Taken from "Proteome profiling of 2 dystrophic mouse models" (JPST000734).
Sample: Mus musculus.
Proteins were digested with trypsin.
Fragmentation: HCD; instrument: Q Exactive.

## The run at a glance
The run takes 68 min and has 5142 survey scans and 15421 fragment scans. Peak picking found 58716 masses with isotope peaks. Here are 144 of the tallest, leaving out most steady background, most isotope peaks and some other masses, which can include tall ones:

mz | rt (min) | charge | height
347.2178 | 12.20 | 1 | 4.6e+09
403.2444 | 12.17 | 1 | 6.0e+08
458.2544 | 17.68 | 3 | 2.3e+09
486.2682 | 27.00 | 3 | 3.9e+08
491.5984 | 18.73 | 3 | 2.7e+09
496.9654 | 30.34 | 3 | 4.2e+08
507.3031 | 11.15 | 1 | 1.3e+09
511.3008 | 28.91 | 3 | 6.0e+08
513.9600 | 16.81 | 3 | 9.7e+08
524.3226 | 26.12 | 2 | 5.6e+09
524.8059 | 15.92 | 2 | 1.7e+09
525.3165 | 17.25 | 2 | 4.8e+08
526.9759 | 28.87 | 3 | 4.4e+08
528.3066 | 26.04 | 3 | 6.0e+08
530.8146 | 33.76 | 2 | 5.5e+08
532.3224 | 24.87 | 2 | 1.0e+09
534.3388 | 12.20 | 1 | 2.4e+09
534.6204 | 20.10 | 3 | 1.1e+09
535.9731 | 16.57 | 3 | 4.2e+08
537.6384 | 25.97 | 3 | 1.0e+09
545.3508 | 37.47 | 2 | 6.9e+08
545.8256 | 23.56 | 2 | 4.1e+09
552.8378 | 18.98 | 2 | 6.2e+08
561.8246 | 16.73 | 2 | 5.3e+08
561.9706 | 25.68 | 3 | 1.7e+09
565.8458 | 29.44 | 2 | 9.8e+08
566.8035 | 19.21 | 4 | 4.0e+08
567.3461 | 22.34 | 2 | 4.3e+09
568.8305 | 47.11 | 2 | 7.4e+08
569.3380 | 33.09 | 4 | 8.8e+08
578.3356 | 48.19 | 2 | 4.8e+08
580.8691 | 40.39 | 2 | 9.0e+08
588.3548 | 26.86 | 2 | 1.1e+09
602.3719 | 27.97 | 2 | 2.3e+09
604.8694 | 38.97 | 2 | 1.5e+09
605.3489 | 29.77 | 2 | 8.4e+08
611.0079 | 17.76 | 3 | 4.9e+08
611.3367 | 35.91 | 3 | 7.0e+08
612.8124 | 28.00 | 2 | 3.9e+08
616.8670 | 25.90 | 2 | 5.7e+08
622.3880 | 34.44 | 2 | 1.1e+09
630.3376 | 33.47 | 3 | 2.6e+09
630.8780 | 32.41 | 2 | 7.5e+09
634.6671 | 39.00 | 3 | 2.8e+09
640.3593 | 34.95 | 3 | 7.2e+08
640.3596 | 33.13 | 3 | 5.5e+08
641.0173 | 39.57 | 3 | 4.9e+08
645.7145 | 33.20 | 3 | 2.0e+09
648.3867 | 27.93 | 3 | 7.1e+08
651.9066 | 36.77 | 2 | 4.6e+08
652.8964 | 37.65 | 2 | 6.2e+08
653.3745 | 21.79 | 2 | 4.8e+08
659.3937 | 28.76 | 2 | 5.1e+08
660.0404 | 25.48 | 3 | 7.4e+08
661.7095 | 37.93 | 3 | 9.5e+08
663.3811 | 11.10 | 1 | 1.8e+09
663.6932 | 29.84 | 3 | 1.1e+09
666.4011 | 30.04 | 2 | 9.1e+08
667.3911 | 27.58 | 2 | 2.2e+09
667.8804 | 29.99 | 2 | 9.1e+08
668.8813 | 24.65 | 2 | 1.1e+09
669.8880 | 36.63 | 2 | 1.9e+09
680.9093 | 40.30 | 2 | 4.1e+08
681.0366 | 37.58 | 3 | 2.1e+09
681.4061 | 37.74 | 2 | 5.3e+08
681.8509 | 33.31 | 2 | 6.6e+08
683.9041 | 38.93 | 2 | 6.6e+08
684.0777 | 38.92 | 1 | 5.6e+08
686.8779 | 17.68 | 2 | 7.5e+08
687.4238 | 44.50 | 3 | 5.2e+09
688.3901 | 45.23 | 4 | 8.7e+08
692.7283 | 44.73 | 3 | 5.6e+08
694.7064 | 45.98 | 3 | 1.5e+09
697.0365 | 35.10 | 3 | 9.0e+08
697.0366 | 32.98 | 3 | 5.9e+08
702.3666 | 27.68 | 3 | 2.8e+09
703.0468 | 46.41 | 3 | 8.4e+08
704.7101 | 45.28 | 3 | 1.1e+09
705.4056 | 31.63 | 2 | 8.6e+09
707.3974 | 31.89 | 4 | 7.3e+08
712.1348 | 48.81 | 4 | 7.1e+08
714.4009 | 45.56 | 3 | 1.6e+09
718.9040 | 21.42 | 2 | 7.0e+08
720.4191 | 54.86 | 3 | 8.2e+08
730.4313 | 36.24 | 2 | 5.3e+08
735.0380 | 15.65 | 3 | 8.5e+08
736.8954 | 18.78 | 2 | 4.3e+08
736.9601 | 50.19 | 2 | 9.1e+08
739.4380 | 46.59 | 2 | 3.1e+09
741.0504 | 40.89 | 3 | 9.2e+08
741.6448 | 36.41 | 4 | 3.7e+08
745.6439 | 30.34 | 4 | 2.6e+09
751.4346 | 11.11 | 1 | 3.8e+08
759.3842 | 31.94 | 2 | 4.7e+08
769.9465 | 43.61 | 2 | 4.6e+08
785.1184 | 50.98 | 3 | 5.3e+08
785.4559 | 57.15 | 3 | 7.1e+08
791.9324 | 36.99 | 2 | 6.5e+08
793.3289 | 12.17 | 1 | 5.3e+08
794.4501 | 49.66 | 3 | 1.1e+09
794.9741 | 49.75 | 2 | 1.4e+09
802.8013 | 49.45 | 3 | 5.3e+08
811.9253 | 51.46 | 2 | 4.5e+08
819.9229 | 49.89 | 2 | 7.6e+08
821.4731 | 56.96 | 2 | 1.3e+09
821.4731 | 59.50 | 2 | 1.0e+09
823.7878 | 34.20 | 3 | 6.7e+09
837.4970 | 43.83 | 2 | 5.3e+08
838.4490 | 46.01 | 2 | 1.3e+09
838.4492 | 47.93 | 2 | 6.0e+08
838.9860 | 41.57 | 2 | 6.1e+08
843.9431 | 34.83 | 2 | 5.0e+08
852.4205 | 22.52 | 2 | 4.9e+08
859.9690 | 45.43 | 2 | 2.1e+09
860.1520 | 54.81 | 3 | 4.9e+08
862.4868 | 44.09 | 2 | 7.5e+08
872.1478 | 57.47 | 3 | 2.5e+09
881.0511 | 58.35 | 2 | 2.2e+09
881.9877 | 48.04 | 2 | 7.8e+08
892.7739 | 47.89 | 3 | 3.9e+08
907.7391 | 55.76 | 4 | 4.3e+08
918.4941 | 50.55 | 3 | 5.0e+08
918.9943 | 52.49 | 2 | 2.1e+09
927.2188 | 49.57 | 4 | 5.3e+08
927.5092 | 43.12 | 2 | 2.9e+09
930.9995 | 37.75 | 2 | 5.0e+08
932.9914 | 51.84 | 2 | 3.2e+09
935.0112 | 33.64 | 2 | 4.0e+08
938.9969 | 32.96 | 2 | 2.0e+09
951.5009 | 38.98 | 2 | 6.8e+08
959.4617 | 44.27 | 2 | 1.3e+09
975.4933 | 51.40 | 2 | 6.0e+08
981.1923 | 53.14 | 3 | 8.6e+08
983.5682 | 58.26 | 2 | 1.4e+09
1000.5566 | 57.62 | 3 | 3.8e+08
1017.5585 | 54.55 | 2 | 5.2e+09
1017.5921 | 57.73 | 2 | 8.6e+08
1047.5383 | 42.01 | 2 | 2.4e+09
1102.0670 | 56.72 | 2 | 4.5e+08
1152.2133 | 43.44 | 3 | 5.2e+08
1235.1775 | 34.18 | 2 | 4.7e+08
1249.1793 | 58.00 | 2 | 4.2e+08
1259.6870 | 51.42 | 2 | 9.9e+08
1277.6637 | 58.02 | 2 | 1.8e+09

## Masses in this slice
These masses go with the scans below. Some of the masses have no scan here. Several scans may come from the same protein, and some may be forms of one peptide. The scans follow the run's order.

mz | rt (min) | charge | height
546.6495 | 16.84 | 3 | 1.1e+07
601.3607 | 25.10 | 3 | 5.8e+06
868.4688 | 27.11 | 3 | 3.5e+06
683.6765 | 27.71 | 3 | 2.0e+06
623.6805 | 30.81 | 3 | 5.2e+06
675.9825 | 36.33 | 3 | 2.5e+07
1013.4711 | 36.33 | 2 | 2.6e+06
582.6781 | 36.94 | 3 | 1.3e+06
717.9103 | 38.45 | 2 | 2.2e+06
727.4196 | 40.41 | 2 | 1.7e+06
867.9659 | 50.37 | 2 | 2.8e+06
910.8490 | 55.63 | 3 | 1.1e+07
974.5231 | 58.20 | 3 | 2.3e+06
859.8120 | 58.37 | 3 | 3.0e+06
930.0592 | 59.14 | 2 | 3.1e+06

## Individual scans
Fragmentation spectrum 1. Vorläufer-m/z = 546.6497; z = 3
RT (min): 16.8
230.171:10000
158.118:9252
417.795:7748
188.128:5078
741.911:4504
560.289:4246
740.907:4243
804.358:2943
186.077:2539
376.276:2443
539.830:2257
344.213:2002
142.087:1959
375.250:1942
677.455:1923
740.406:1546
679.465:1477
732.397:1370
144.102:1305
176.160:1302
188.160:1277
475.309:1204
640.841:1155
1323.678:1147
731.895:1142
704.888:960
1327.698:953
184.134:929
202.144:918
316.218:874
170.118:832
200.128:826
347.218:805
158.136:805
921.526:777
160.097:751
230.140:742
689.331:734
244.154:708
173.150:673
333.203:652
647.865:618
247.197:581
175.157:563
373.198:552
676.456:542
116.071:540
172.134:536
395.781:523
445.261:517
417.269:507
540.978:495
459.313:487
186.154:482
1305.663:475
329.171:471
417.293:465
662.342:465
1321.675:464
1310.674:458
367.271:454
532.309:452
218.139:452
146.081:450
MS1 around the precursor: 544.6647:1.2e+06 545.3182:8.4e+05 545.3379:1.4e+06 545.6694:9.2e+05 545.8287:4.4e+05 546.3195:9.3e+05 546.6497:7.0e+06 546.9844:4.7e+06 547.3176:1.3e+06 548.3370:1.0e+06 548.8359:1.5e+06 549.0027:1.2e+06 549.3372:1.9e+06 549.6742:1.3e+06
Best match: [TMT6plex]-NTDEDTK[TMT6plex]K[TMT6plex], very high
Protein: UTP--glucose-1-phosphate uridylyltransferase (Ugp2, Q91ZJ5)
Explained peaks: whole tag at 230.171; a1+ at 316.218; b1+ at 344.213; y2++ at 367.271; y1+ at 376.276; a2+ at 417.269; y3++ at 417.795; b2+ at 445.261; y4++ at 475.309; y5++ at 539.830; prec-NH3+++ at 540.978; b3+ at 560.289; y7++ at 647.865; b4+ at 689.331; b5+ at 804.358

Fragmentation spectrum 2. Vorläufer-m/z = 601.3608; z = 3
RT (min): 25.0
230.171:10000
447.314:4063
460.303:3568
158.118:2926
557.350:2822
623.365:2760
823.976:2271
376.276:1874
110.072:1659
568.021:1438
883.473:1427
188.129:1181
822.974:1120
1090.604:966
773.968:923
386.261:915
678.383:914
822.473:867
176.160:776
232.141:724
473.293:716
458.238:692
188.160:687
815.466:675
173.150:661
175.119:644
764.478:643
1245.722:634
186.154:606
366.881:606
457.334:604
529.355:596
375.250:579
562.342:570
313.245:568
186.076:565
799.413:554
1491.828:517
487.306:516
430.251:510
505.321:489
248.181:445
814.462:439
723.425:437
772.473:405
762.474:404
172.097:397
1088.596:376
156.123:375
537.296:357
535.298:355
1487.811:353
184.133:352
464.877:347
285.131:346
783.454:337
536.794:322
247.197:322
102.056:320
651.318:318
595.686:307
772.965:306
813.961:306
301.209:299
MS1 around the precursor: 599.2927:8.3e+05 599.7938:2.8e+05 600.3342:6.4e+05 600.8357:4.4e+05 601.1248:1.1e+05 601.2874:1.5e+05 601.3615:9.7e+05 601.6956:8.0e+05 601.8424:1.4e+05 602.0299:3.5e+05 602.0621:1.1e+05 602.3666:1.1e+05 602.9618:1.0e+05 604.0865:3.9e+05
Best match: [TMT6plex]-VK[Succinyl]PNDK[TMT6plex]DAK[TMT6plex], high
Protein: Serine/threonine-protein phosphatase 5 (Ppp5c, Q60676)
Explained peaks: whole tag at 230.171; y1+ at 376.276; y2+ at 447.314; y4++ at 460.303; a2+ at 529.355; b2+ at 557.350; y3+ at 562.342; prec-NH3+++ at 595.686; y7++ at 623.365; b7++ at 678.383; int(PNDK[TMT6plex]D) at 799.413; b5+ at 883.473; y7+ at 1245.722

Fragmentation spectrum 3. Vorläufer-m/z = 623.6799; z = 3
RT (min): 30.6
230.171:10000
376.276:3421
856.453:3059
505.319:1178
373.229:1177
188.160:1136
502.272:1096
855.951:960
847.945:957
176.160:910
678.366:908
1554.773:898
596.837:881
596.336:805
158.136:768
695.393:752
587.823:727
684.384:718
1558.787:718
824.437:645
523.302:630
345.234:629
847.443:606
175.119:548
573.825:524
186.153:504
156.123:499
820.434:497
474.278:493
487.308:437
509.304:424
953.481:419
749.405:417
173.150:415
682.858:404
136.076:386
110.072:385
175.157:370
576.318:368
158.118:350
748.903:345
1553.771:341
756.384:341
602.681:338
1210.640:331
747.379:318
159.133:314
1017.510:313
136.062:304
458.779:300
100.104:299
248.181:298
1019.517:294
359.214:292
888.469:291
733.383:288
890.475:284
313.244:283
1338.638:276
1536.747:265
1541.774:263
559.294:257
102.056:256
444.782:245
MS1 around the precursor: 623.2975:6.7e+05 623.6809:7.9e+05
Best match: [TMT6plex]-AAHESK[TMT6plex]MIEK[TMT6plex] and a calcium ion in place of two protons (+37.947 Da), position not fixed by the fragments, low
Protein: Importin-7 (Ipo7, Q9EPL8), if the peptide is right
Explained peaks: imm. E at 102.056; imm. H at 110.072; whole tag at 230.171; y1+ at 376.276; y2-H2O+ at 487.308; y2+ at 505.319; b3+ at 509.304; b8++ at 682.858; b9++ at 747.379

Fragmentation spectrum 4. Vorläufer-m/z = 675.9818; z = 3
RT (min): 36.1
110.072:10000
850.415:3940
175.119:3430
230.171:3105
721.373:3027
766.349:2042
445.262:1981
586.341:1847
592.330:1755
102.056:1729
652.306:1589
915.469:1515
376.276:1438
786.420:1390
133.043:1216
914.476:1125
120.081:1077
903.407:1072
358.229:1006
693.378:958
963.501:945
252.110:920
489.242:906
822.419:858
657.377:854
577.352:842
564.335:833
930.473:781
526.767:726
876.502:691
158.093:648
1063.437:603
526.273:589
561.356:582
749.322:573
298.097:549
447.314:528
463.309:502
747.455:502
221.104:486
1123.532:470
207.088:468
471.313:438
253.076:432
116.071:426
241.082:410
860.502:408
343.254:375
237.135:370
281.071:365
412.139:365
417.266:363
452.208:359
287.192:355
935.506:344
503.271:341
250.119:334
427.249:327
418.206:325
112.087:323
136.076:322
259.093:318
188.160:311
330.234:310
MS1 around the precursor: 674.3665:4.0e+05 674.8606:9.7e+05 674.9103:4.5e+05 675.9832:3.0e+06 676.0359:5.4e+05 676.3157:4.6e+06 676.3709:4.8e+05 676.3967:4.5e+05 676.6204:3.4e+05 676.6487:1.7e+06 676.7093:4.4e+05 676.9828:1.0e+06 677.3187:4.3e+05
Best match: [TMT6plex]-GASFEELC[Carbamidomethyl]HNYAQDR, very high
Protein: Unconventional myosin-XVIIIa (Myo18a, A0A4Y5WWJ7)
Explained peaks: imm. E at 102.056; imm. H at 110.072; imm. R-NH3 at 112.087; imm. F at 120.081; imm. C(cam) at 133.043; imm. Y at 136.076; y1-NH3+ at 158.093; y1+ at 175.119; whole tag at 230.171; int(EE-H2O) at 241.082; int(HN) at 252.110; int(EE) at 259.093; b1+ at 287.192; int(C[Carbamidomethyl]H) at 298.097; a2+ at 330.234; b2+ at 358.229; int(C[Carbamidomethyl]HN) at 412.139; a3+ at 417.266; y3+ at 418.206; b3-H2O+ at 427.249; b3+ at 445.262; y7++ at 452.208; y4+ at 489.242; a4+ at 564.335; b4+ at 592.330; y5+ at 652.306; a5+ at 693.378; b5+ at 721.373; y6-NH3+ at 749.322; y6+ at 766.349; a6+ at 822.419; b6+ at 850.415; y7+ at 903.407; a7+ at 935.506; b7+ at 963.501; y8+ at 1063.437; b8+ at 1123.532

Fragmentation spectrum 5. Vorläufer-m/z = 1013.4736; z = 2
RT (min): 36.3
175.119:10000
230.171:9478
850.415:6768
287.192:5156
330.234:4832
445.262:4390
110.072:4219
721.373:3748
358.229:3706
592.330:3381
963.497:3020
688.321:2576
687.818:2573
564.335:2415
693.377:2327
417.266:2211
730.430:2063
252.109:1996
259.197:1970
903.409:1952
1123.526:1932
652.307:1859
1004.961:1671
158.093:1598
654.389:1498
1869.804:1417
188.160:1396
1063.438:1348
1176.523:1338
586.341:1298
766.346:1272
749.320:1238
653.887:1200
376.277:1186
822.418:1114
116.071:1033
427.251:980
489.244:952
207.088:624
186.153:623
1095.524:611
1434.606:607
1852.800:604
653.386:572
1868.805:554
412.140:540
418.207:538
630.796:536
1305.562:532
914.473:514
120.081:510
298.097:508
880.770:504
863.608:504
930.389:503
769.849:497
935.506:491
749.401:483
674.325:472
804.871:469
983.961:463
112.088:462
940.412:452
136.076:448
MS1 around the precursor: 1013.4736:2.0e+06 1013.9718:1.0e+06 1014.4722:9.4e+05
Same neutral mass as scan 4, in a different charge state and at about the same time. Recurring here: that scan's b8+, y1+, y3+, y4+, y5+, y6+, y7+ and y8+.
Best match: [TMT6plex]-GASFEELC[Carbamidomethyl]HNYAQDR, very high
Protein: Unconventional myosin-XVIIIa (Myo18a, A0A4Y5WWJ7)
Explained peaks: imm. H at 110.072; imm. R-NH3 at 112.088; imm. F at 120.081; imm. Y at 136.076; y1-NH3+ at 158.093; y1+ at 175.119; whole tag at 230.171; int(HN) at 252.109; a1+ at 259.197; b1+ at 287.192; int(C[Carbamidomethyl]H) at 298.097; a2+ at 330.234; b2+ at 358.229; int(C[Carbamidomethyl]HN) at 412.140; a3+ at 417.266; y3+ at 418.207; b3-H2O+ at 427.251; b3+ at 445.262; y4+ at 489.244; a4+ at 564.335; b4+ at 592.330; b9++ at 630.796; y5+ at 652.307; b10++ at 687.818; b10++ M+1 at 688.321; a5+ at 693.377; b5+ at 721.373; y6-NH3+ at 749.320; y6+ at 766.346; b12++ at 804.871; a6+ at 822.418; b6+ at 850.415; y7+ at 903.409; a7+ at 935.506; b7+ at 963.497; prec-NH3++ at 1004.961; y8+ at 1063.438; b8+ at 1123.526; y9+ at 1176.523; y10+ at 1305.562; y11+ at 1434.606

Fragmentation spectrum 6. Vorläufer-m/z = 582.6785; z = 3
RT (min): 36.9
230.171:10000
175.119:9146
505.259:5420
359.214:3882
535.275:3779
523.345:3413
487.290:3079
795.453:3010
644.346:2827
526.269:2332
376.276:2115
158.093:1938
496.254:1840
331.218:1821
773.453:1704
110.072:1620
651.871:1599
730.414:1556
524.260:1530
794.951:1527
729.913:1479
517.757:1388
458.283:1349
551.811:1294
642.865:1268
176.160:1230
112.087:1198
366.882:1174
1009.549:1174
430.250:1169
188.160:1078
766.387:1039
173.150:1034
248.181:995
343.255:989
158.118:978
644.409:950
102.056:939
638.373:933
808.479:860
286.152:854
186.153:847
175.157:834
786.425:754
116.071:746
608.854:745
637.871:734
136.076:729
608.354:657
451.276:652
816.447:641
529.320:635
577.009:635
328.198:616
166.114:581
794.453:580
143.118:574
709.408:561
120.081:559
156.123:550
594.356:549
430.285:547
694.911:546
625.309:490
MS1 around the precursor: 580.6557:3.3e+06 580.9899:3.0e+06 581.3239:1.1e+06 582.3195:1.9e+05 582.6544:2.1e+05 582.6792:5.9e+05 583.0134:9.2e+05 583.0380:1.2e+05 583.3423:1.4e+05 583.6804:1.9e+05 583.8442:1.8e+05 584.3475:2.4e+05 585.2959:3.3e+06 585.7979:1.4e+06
Best match: [TMT6plex]-EAAK[TMT6plex]DELSVGLR, very high
Protein: Unconventional myosin-XVIIIa (Myo18a, A0A4Y5WWJ7)
Explained peaks: imm. E at 102.056; imm. R-NH3 at 112.087; y1-NH3+ at 158.093; y1+ at 175.119; whole tag at 230.171; y3-NH3+ at 328.198; a1+ at 331.218; b1+ at 359.214; b2+ at 430.250; b5++ at 487.290; b6++ at 551.811; b7++ at 608.354; b7++ M+1 at 608.854; b8-H2O++ at 642.865; y6+ at 644.409; b8++ at 651.871; b10++ at 729.913; b10++ M+1 at 730.414; y7+ at 773.453

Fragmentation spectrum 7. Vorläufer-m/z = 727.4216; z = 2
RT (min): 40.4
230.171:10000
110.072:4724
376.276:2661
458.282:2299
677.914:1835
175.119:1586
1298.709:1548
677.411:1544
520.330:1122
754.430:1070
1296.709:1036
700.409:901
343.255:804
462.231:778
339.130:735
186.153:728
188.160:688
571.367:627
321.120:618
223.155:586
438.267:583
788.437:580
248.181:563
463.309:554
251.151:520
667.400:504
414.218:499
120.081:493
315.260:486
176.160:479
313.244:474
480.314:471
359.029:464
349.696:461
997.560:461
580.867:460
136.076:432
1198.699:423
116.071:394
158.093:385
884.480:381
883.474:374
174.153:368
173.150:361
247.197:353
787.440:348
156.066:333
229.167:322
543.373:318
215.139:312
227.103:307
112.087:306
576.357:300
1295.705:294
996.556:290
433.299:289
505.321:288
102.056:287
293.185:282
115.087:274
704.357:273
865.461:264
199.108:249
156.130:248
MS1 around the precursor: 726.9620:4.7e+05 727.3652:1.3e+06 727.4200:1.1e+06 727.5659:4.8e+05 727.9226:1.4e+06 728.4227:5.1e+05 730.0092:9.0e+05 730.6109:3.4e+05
Best match: [TMT6plex]-K[Succinyl]IESFGSK[TMT6plex], high
Protein: Peptidyl-prolyl cis-trans isomerase F, mitochondrial (Ppif, Q99KR7)
Explained peaks: imm. E at 102.056; imm. F at 120.081; whole tag at 230.171; y1+ at 376.276; b1+ at 458.282; y2+ at 463.309; y3+ at 520.330; a2+ at 543.373; b2+ at 571.367; y4+ at 667.400; b3+ at 700.409; y5+ at 754.430; b4+ at 787.440; y6-H2O+ at 865.461; y6+ at 883.474; y6+ M+1 at 884.480; y7+ at 996.556

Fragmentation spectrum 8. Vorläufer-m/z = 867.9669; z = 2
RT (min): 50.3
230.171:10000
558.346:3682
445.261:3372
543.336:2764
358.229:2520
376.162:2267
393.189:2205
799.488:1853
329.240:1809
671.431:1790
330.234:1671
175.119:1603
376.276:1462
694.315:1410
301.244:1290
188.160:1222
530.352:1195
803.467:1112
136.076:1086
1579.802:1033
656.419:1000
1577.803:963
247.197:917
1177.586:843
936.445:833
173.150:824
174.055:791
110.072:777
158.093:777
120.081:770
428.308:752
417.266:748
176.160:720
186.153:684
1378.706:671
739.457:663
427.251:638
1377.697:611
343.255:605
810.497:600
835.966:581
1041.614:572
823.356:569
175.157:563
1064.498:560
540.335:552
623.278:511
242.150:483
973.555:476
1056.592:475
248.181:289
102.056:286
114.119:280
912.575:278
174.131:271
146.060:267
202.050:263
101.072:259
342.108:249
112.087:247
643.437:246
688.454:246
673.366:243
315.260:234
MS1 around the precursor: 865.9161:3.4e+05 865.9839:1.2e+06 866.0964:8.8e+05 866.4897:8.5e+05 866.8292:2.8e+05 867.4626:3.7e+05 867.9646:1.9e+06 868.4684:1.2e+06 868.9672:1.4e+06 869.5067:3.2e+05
Best match: [TMT6plex]-QSLIQLEATEW[Dioxidation]R, high
Protein: Phostensin (Ppp1r18, Q8BQ30)
Explained peaks: imm. Q at 101.072; imm. E at 102.056; imm. R-NH3 at 112.087; y1-NH3+ at 158.093; y1+ at 175.119; whole tag at 230.171; int(IQ) at 242.150; a1+ at 330.234; b1+ at 358.229; y2-NH3+ at 376.162; y2+ at 393.189; a2+ at 417.266; b2-H2O+ at 427.251; b2+ at 445.261; a3+ at 530.352; b3-H2O+ at 540.335; b3+ at 558.346; y4+ at 623.278; a4+ at 643.437; b4+ at 671.431; y5+ at 694.315; b5+ at 799.488; y6+ at 823.356; b6+ at 912.575; y7+ at 936.445; b7+ at 1041.614; y8+ at 1064.498; y9+ at 1177.586; y11+ at 1377.697; y11+ M+1 at 1378.706

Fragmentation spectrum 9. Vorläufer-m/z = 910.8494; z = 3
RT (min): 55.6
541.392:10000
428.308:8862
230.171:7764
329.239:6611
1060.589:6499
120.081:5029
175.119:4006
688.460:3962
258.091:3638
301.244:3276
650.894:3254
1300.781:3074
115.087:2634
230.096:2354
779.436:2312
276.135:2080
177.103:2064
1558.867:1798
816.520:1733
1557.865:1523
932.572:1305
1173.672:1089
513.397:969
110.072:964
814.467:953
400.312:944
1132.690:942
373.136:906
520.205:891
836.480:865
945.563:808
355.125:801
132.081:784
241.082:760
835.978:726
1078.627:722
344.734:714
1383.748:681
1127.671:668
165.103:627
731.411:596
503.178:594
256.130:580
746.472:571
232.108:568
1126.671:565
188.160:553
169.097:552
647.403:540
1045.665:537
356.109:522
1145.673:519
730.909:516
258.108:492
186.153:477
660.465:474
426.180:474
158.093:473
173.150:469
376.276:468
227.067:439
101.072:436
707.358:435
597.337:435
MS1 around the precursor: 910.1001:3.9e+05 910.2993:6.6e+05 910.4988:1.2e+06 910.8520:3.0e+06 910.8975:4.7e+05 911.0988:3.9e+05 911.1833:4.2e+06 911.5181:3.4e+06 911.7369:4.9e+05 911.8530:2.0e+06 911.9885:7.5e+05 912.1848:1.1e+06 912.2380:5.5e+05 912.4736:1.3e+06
Best match: [TMT6plex]-VVIFQEDIPC[Carbamidomethyl]PASLSVVK[TMT6plex]DR, very high
Protein: Caveolae-associated protein 4 (Cavin4, A2AMM0)
Explained peaks: imm. Q at 101.072; imm. F at 120.081; y1-NH3+ at 158.093; int(PA) at 169.097; y1+ at 175.119; int(PC[Carbamidomethyl]-CO) at 230.096; whole tag at 230.171; int(PAS) at 256.130; int(PC[Carbamidomethyl]) at 258.091; int(QE) at 258.108; int(FQ) at 276.135; a1+ at 301.244; b1+ at 329.239; int(QED-H2O) at 355.125; int(QED) at 373.136; a2+ at 400.312; int(PC[Carbamidomethyl]PA) at 426.180; b2+ at 428.308; a3+ at 513.397; int(FQED) at 520.205; b3+ at 541.392; y3+ at 647.403; y10++ at 650.894; a4+ at 660.465; b4+ at 688.460; y11++ at 730.909; y11++ M+1 at 731.411; y4+ at 746.472; y12++ at 779.436; b5+ at 816.520; y13++ at 835.978; y13++ M+1 at 836.480; y6+ at 932.572; b6+ at 945.563; y7+ at 1045.665; b7+ at 1060.589; y8+ at 1132.690; a8+ at 1145.673; b8+ at 1173.672; y10+ at 1300.781; y12+ at 1557.865; y12+ M+1 at 1558.867

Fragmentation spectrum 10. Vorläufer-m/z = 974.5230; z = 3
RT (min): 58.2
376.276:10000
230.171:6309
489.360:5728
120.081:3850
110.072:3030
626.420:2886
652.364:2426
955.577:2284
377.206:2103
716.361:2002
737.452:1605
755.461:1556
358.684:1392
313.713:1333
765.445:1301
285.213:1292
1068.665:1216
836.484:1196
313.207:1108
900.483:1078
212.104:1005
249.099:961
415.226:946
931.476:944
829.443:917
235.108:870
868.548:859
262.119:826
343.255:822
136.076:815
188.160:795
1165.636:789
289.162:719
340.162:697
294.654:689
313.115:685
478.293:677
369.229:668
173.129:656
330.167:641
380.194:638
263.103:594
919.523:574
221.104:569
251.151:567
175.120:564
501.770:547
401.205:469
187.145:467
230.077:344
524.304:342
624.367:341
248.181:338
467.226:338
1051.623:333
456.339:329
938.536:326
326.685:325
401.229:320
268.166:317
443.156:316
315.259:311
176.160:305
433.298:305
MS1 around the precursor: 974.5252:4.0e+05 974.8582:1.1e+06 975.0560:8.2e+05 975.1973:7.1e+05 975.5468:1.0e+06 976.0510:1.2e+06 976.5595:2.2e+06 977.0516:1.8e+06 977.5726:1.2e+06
Best match: [TMT6plex]-M[Oxidation]PNQIATLDFNDTFLSIEHLK[TMT6plex], very high
Protein: RNA helicase aquarius (Aqr, Q8CFQ3)
Explained peaks: imm. H at 110.072; imm. F at 120.081; int(PN) at 212.104; int(ND) at 230.077; whole tag at 230.171; int(DF-CO) at 235.108; int(HL) at 251.151; int(FN) at 262.119; int(DF) at 263.103; y3++ at 313.713; int(TLD) at 330.167; int(PNQ) at 340.162; y4-H2O++ at 369.229; y1+ at 376.276; b1+ at 377.206; int(IEH) at 380.194; int(ATLD) at 401.205; int(SIEH) at 467.226; y6++ at 478.293; y2+ at 489.360; b3-CH4SO+ at 524.304; y3+ at 626.420; b4-CH4SO+ at 652.364; b4+ at 716.361; y4-H2O+ at 737.452; y4+ at 755.461; b5-CH4SO+ at 765.445; b5+ at 829.443; b6-CH4SO+ at 836.484; y5+ at 868.548; b6+ at 900.483; y6+ at 955.577; y7+ at 1068.665; b9-CH4SO+ at 1165.636

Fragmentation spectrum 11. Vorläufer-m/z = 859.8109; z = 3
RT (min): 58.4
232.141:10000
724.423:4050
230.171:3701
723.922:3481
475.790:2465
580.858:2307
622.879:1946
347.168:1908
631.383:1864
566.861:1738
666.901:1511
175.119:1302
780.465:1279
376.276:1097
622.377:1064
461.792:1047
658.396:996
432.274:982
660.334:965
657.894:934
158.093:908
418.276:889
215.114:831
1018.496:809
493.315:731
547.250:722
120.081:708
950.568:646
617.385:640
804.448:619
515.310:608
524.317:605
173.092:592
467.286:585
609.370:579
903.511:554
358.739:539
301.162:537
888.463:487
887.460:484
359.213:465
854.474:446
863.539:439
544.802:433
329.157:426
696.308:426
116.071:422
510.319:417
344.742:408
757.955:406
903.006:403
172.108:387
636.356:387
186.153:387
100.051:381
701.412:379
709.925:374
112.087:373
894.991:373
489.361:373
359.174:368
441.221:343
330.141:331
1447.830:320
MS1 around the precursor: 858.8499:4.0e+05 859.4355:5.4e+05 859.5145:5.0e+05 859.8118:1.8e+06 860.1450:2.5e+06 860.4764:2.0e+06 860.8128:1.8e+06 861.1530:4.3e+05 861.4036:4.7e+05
Best match: [TMT6plex]-EK[TMT6plex]FSPLTANLMNLLAEN[Deamidated]GR, very high
Protein: ATP synthase peripheral stalk subunit OSCP, mitochondrial (Atp5po, Q9DB20)
Explained peaks: imm. R-NH3 at 112.087; imm. F at 120.081; y1-NH3+ at 158.093; int(TA) at 173.092; y1+ at 175.119; y2-NH3+ at 215.114; whole tag at 230.171; y2+ at 232.141; y3-H2O+ at 329.157; y3-NH3+ at 330.141; y3+ at 347.168; b2++ at 358.739; int(NLM) at 359.174; b1+ at 359.213; b3++ at 432.274; b4++ at 475.790; b5-H2O++ at 515.310; b5++ at 524.317; y5+ at 547.250; b6++ at 580.858; b7-H2O++ at 622.377; b7++ at 631.383; b8-H2O++ at 657.894; b8-H2O++ M+1 at 658.396; y6+ at 660.334; b8++ at 666.901; b9++ at 723.922; b9++ M+1 at 724.423; b10++ at 780.465; b3+ at 863.539; y8+ at 887.460; y8+ M+1 at 888.463; b12++ at 903.006; b12++ M+1 at 903.511; b4+ at 950.568; y9+ at 1018.496

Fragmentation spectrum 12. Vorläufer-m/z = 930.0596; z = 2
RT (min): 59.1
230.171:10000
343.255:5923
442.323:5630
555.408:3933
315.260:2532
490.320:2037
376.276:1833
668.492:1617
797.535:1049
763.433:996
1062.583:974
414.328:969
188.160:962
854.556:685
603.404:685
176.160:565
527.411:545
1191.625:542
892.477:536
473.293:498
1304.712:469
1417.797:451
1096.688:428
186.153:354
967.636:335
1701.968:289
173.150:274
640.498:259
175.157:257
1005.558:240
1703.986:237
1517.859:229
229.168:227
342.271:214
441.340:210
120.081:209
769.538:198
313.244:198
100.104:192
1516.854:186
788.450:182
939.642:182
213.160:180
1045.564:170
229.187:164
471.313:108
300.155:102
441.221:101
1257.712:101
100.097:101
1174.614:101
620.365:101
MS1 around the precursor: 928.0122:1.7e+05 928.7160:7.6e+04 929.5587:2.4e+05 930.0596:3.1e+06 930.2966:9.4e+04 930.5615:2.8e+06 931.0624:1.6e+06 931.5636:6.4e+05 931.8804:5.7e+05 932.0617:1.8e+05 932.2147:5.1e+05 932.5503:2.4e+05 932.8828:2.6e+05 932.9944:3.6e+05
Best match: [TMT6plex]-LVLLEGLEC[Carbamidomethyl]INK[TMT6plex], very high
Protein: Interferon-activable protein 205-A (Ifi205a, Q8CGE8)
Explained peaks: int(VL) at 213.160; whole tag at 230.171; int(LEG) at 300.155; a1+ at 315.260; b1+ at 343.255; y1+ at 376.276; a2+ at 414.328; b2+ at 442.323; y2-NH3+ at 473.293; y2+ at 490.320; a3+ at 527.411; b3+ at 555.408; y3+ at 603.404; a4+ at 640.498; b4+ at 668.492; y4+ at 763.433; a5+ at 769.538; b5+ at 797.535; b6+ at 854.556; y5+ at 892.477; a7+ at 939.642; b7+ at 967.636; y6+ at 1005.558; y7-NH3+ at 1045.564; y7+ at 1062.583; b8+ at 1096.688; y8+ at 1191.625; y9+ at 1304.712; y10+ at 1417.797; y11+ at 1516.854; y11+ M+1 at 1517.859

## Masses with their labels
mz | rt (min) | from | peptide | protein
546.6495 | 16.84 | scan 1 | [TMT6plex]-NTDEDTK[TMT6plex]K[TMT6plex] | Ugp2
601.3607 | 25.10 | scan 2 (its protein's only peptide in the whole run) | [TMT6plex]-VK[Succinyl]PNDK[TMT6plex]DAK[TMT6plex] | Ppp5c (rests on one peptide)
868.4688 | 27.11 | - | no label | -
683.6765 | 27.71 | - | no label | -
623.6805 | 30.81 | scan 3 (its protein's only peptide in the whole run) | [TMT6plex]-AAHESK[TMT6plex]MIEK[TMT6plex] plus a calcium ion in place of two protons (+37.947 Da), site not determined (only a guess) | Ipo7, if the peptide is right (rests on one peptide)
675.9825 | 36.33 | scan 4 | [TMT6plex]-GASFEELC[Carbamidomethyl]HNYAQDR | Myo18a
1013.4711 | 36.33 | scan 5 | [TMT6plex]-GASFEELC[Carbamidomethyl]HNYAQDR | Myo18a
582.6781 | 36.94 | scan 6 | [TMT6plex]-EAAK[TMT6plex]DELSVGLR | Myo18a
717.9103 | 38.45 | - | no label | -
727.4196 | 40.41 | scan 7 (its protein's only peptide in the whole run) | [TMT6plex]-K[Succinyl]IESFGSK[TMT6plex] | Ppif (rests on one peptide)
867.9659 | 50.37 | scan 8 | [TMT6plex]-QSLIQLEATEW[Dioxidation]R | Ppp1r18
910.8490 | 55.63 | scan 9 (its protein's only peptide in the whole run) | [TMT6plex]-VVIFQEDIPC[Carbamidomethyl]PASLSVVK[TMT6plex]DR | Cavin4 (rests on one peptide)
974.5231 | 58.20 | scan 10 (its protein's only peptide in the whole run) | [TMT6plex]-M[Oxidation]PNQIATLDFNDTFLSIEHLK[TMT6plex] | Aqr (rests on one peptide)
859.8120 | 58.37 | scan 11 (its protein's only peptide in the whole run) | [TMT6plex]-EK[TMT6plex]FSPLTANLMNLLAEN[Deamidated]GR | Atp5po (rests on one peptide)
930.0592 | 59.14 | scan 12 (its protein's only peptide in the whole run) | [TMT6plex]-LVLLEGLEC[Carbamidomethyl]INK[TMT6plex] | Ifi205a (rests on one peptide)

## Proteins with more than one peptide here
- Scans 4, 5 and 6: 2 peptides of Unconventional myosin-XVIIIa (Myo18a, A0A4Y5WWJ7). These scans cover residues 162-173 and 773-787 of its 2409 residues.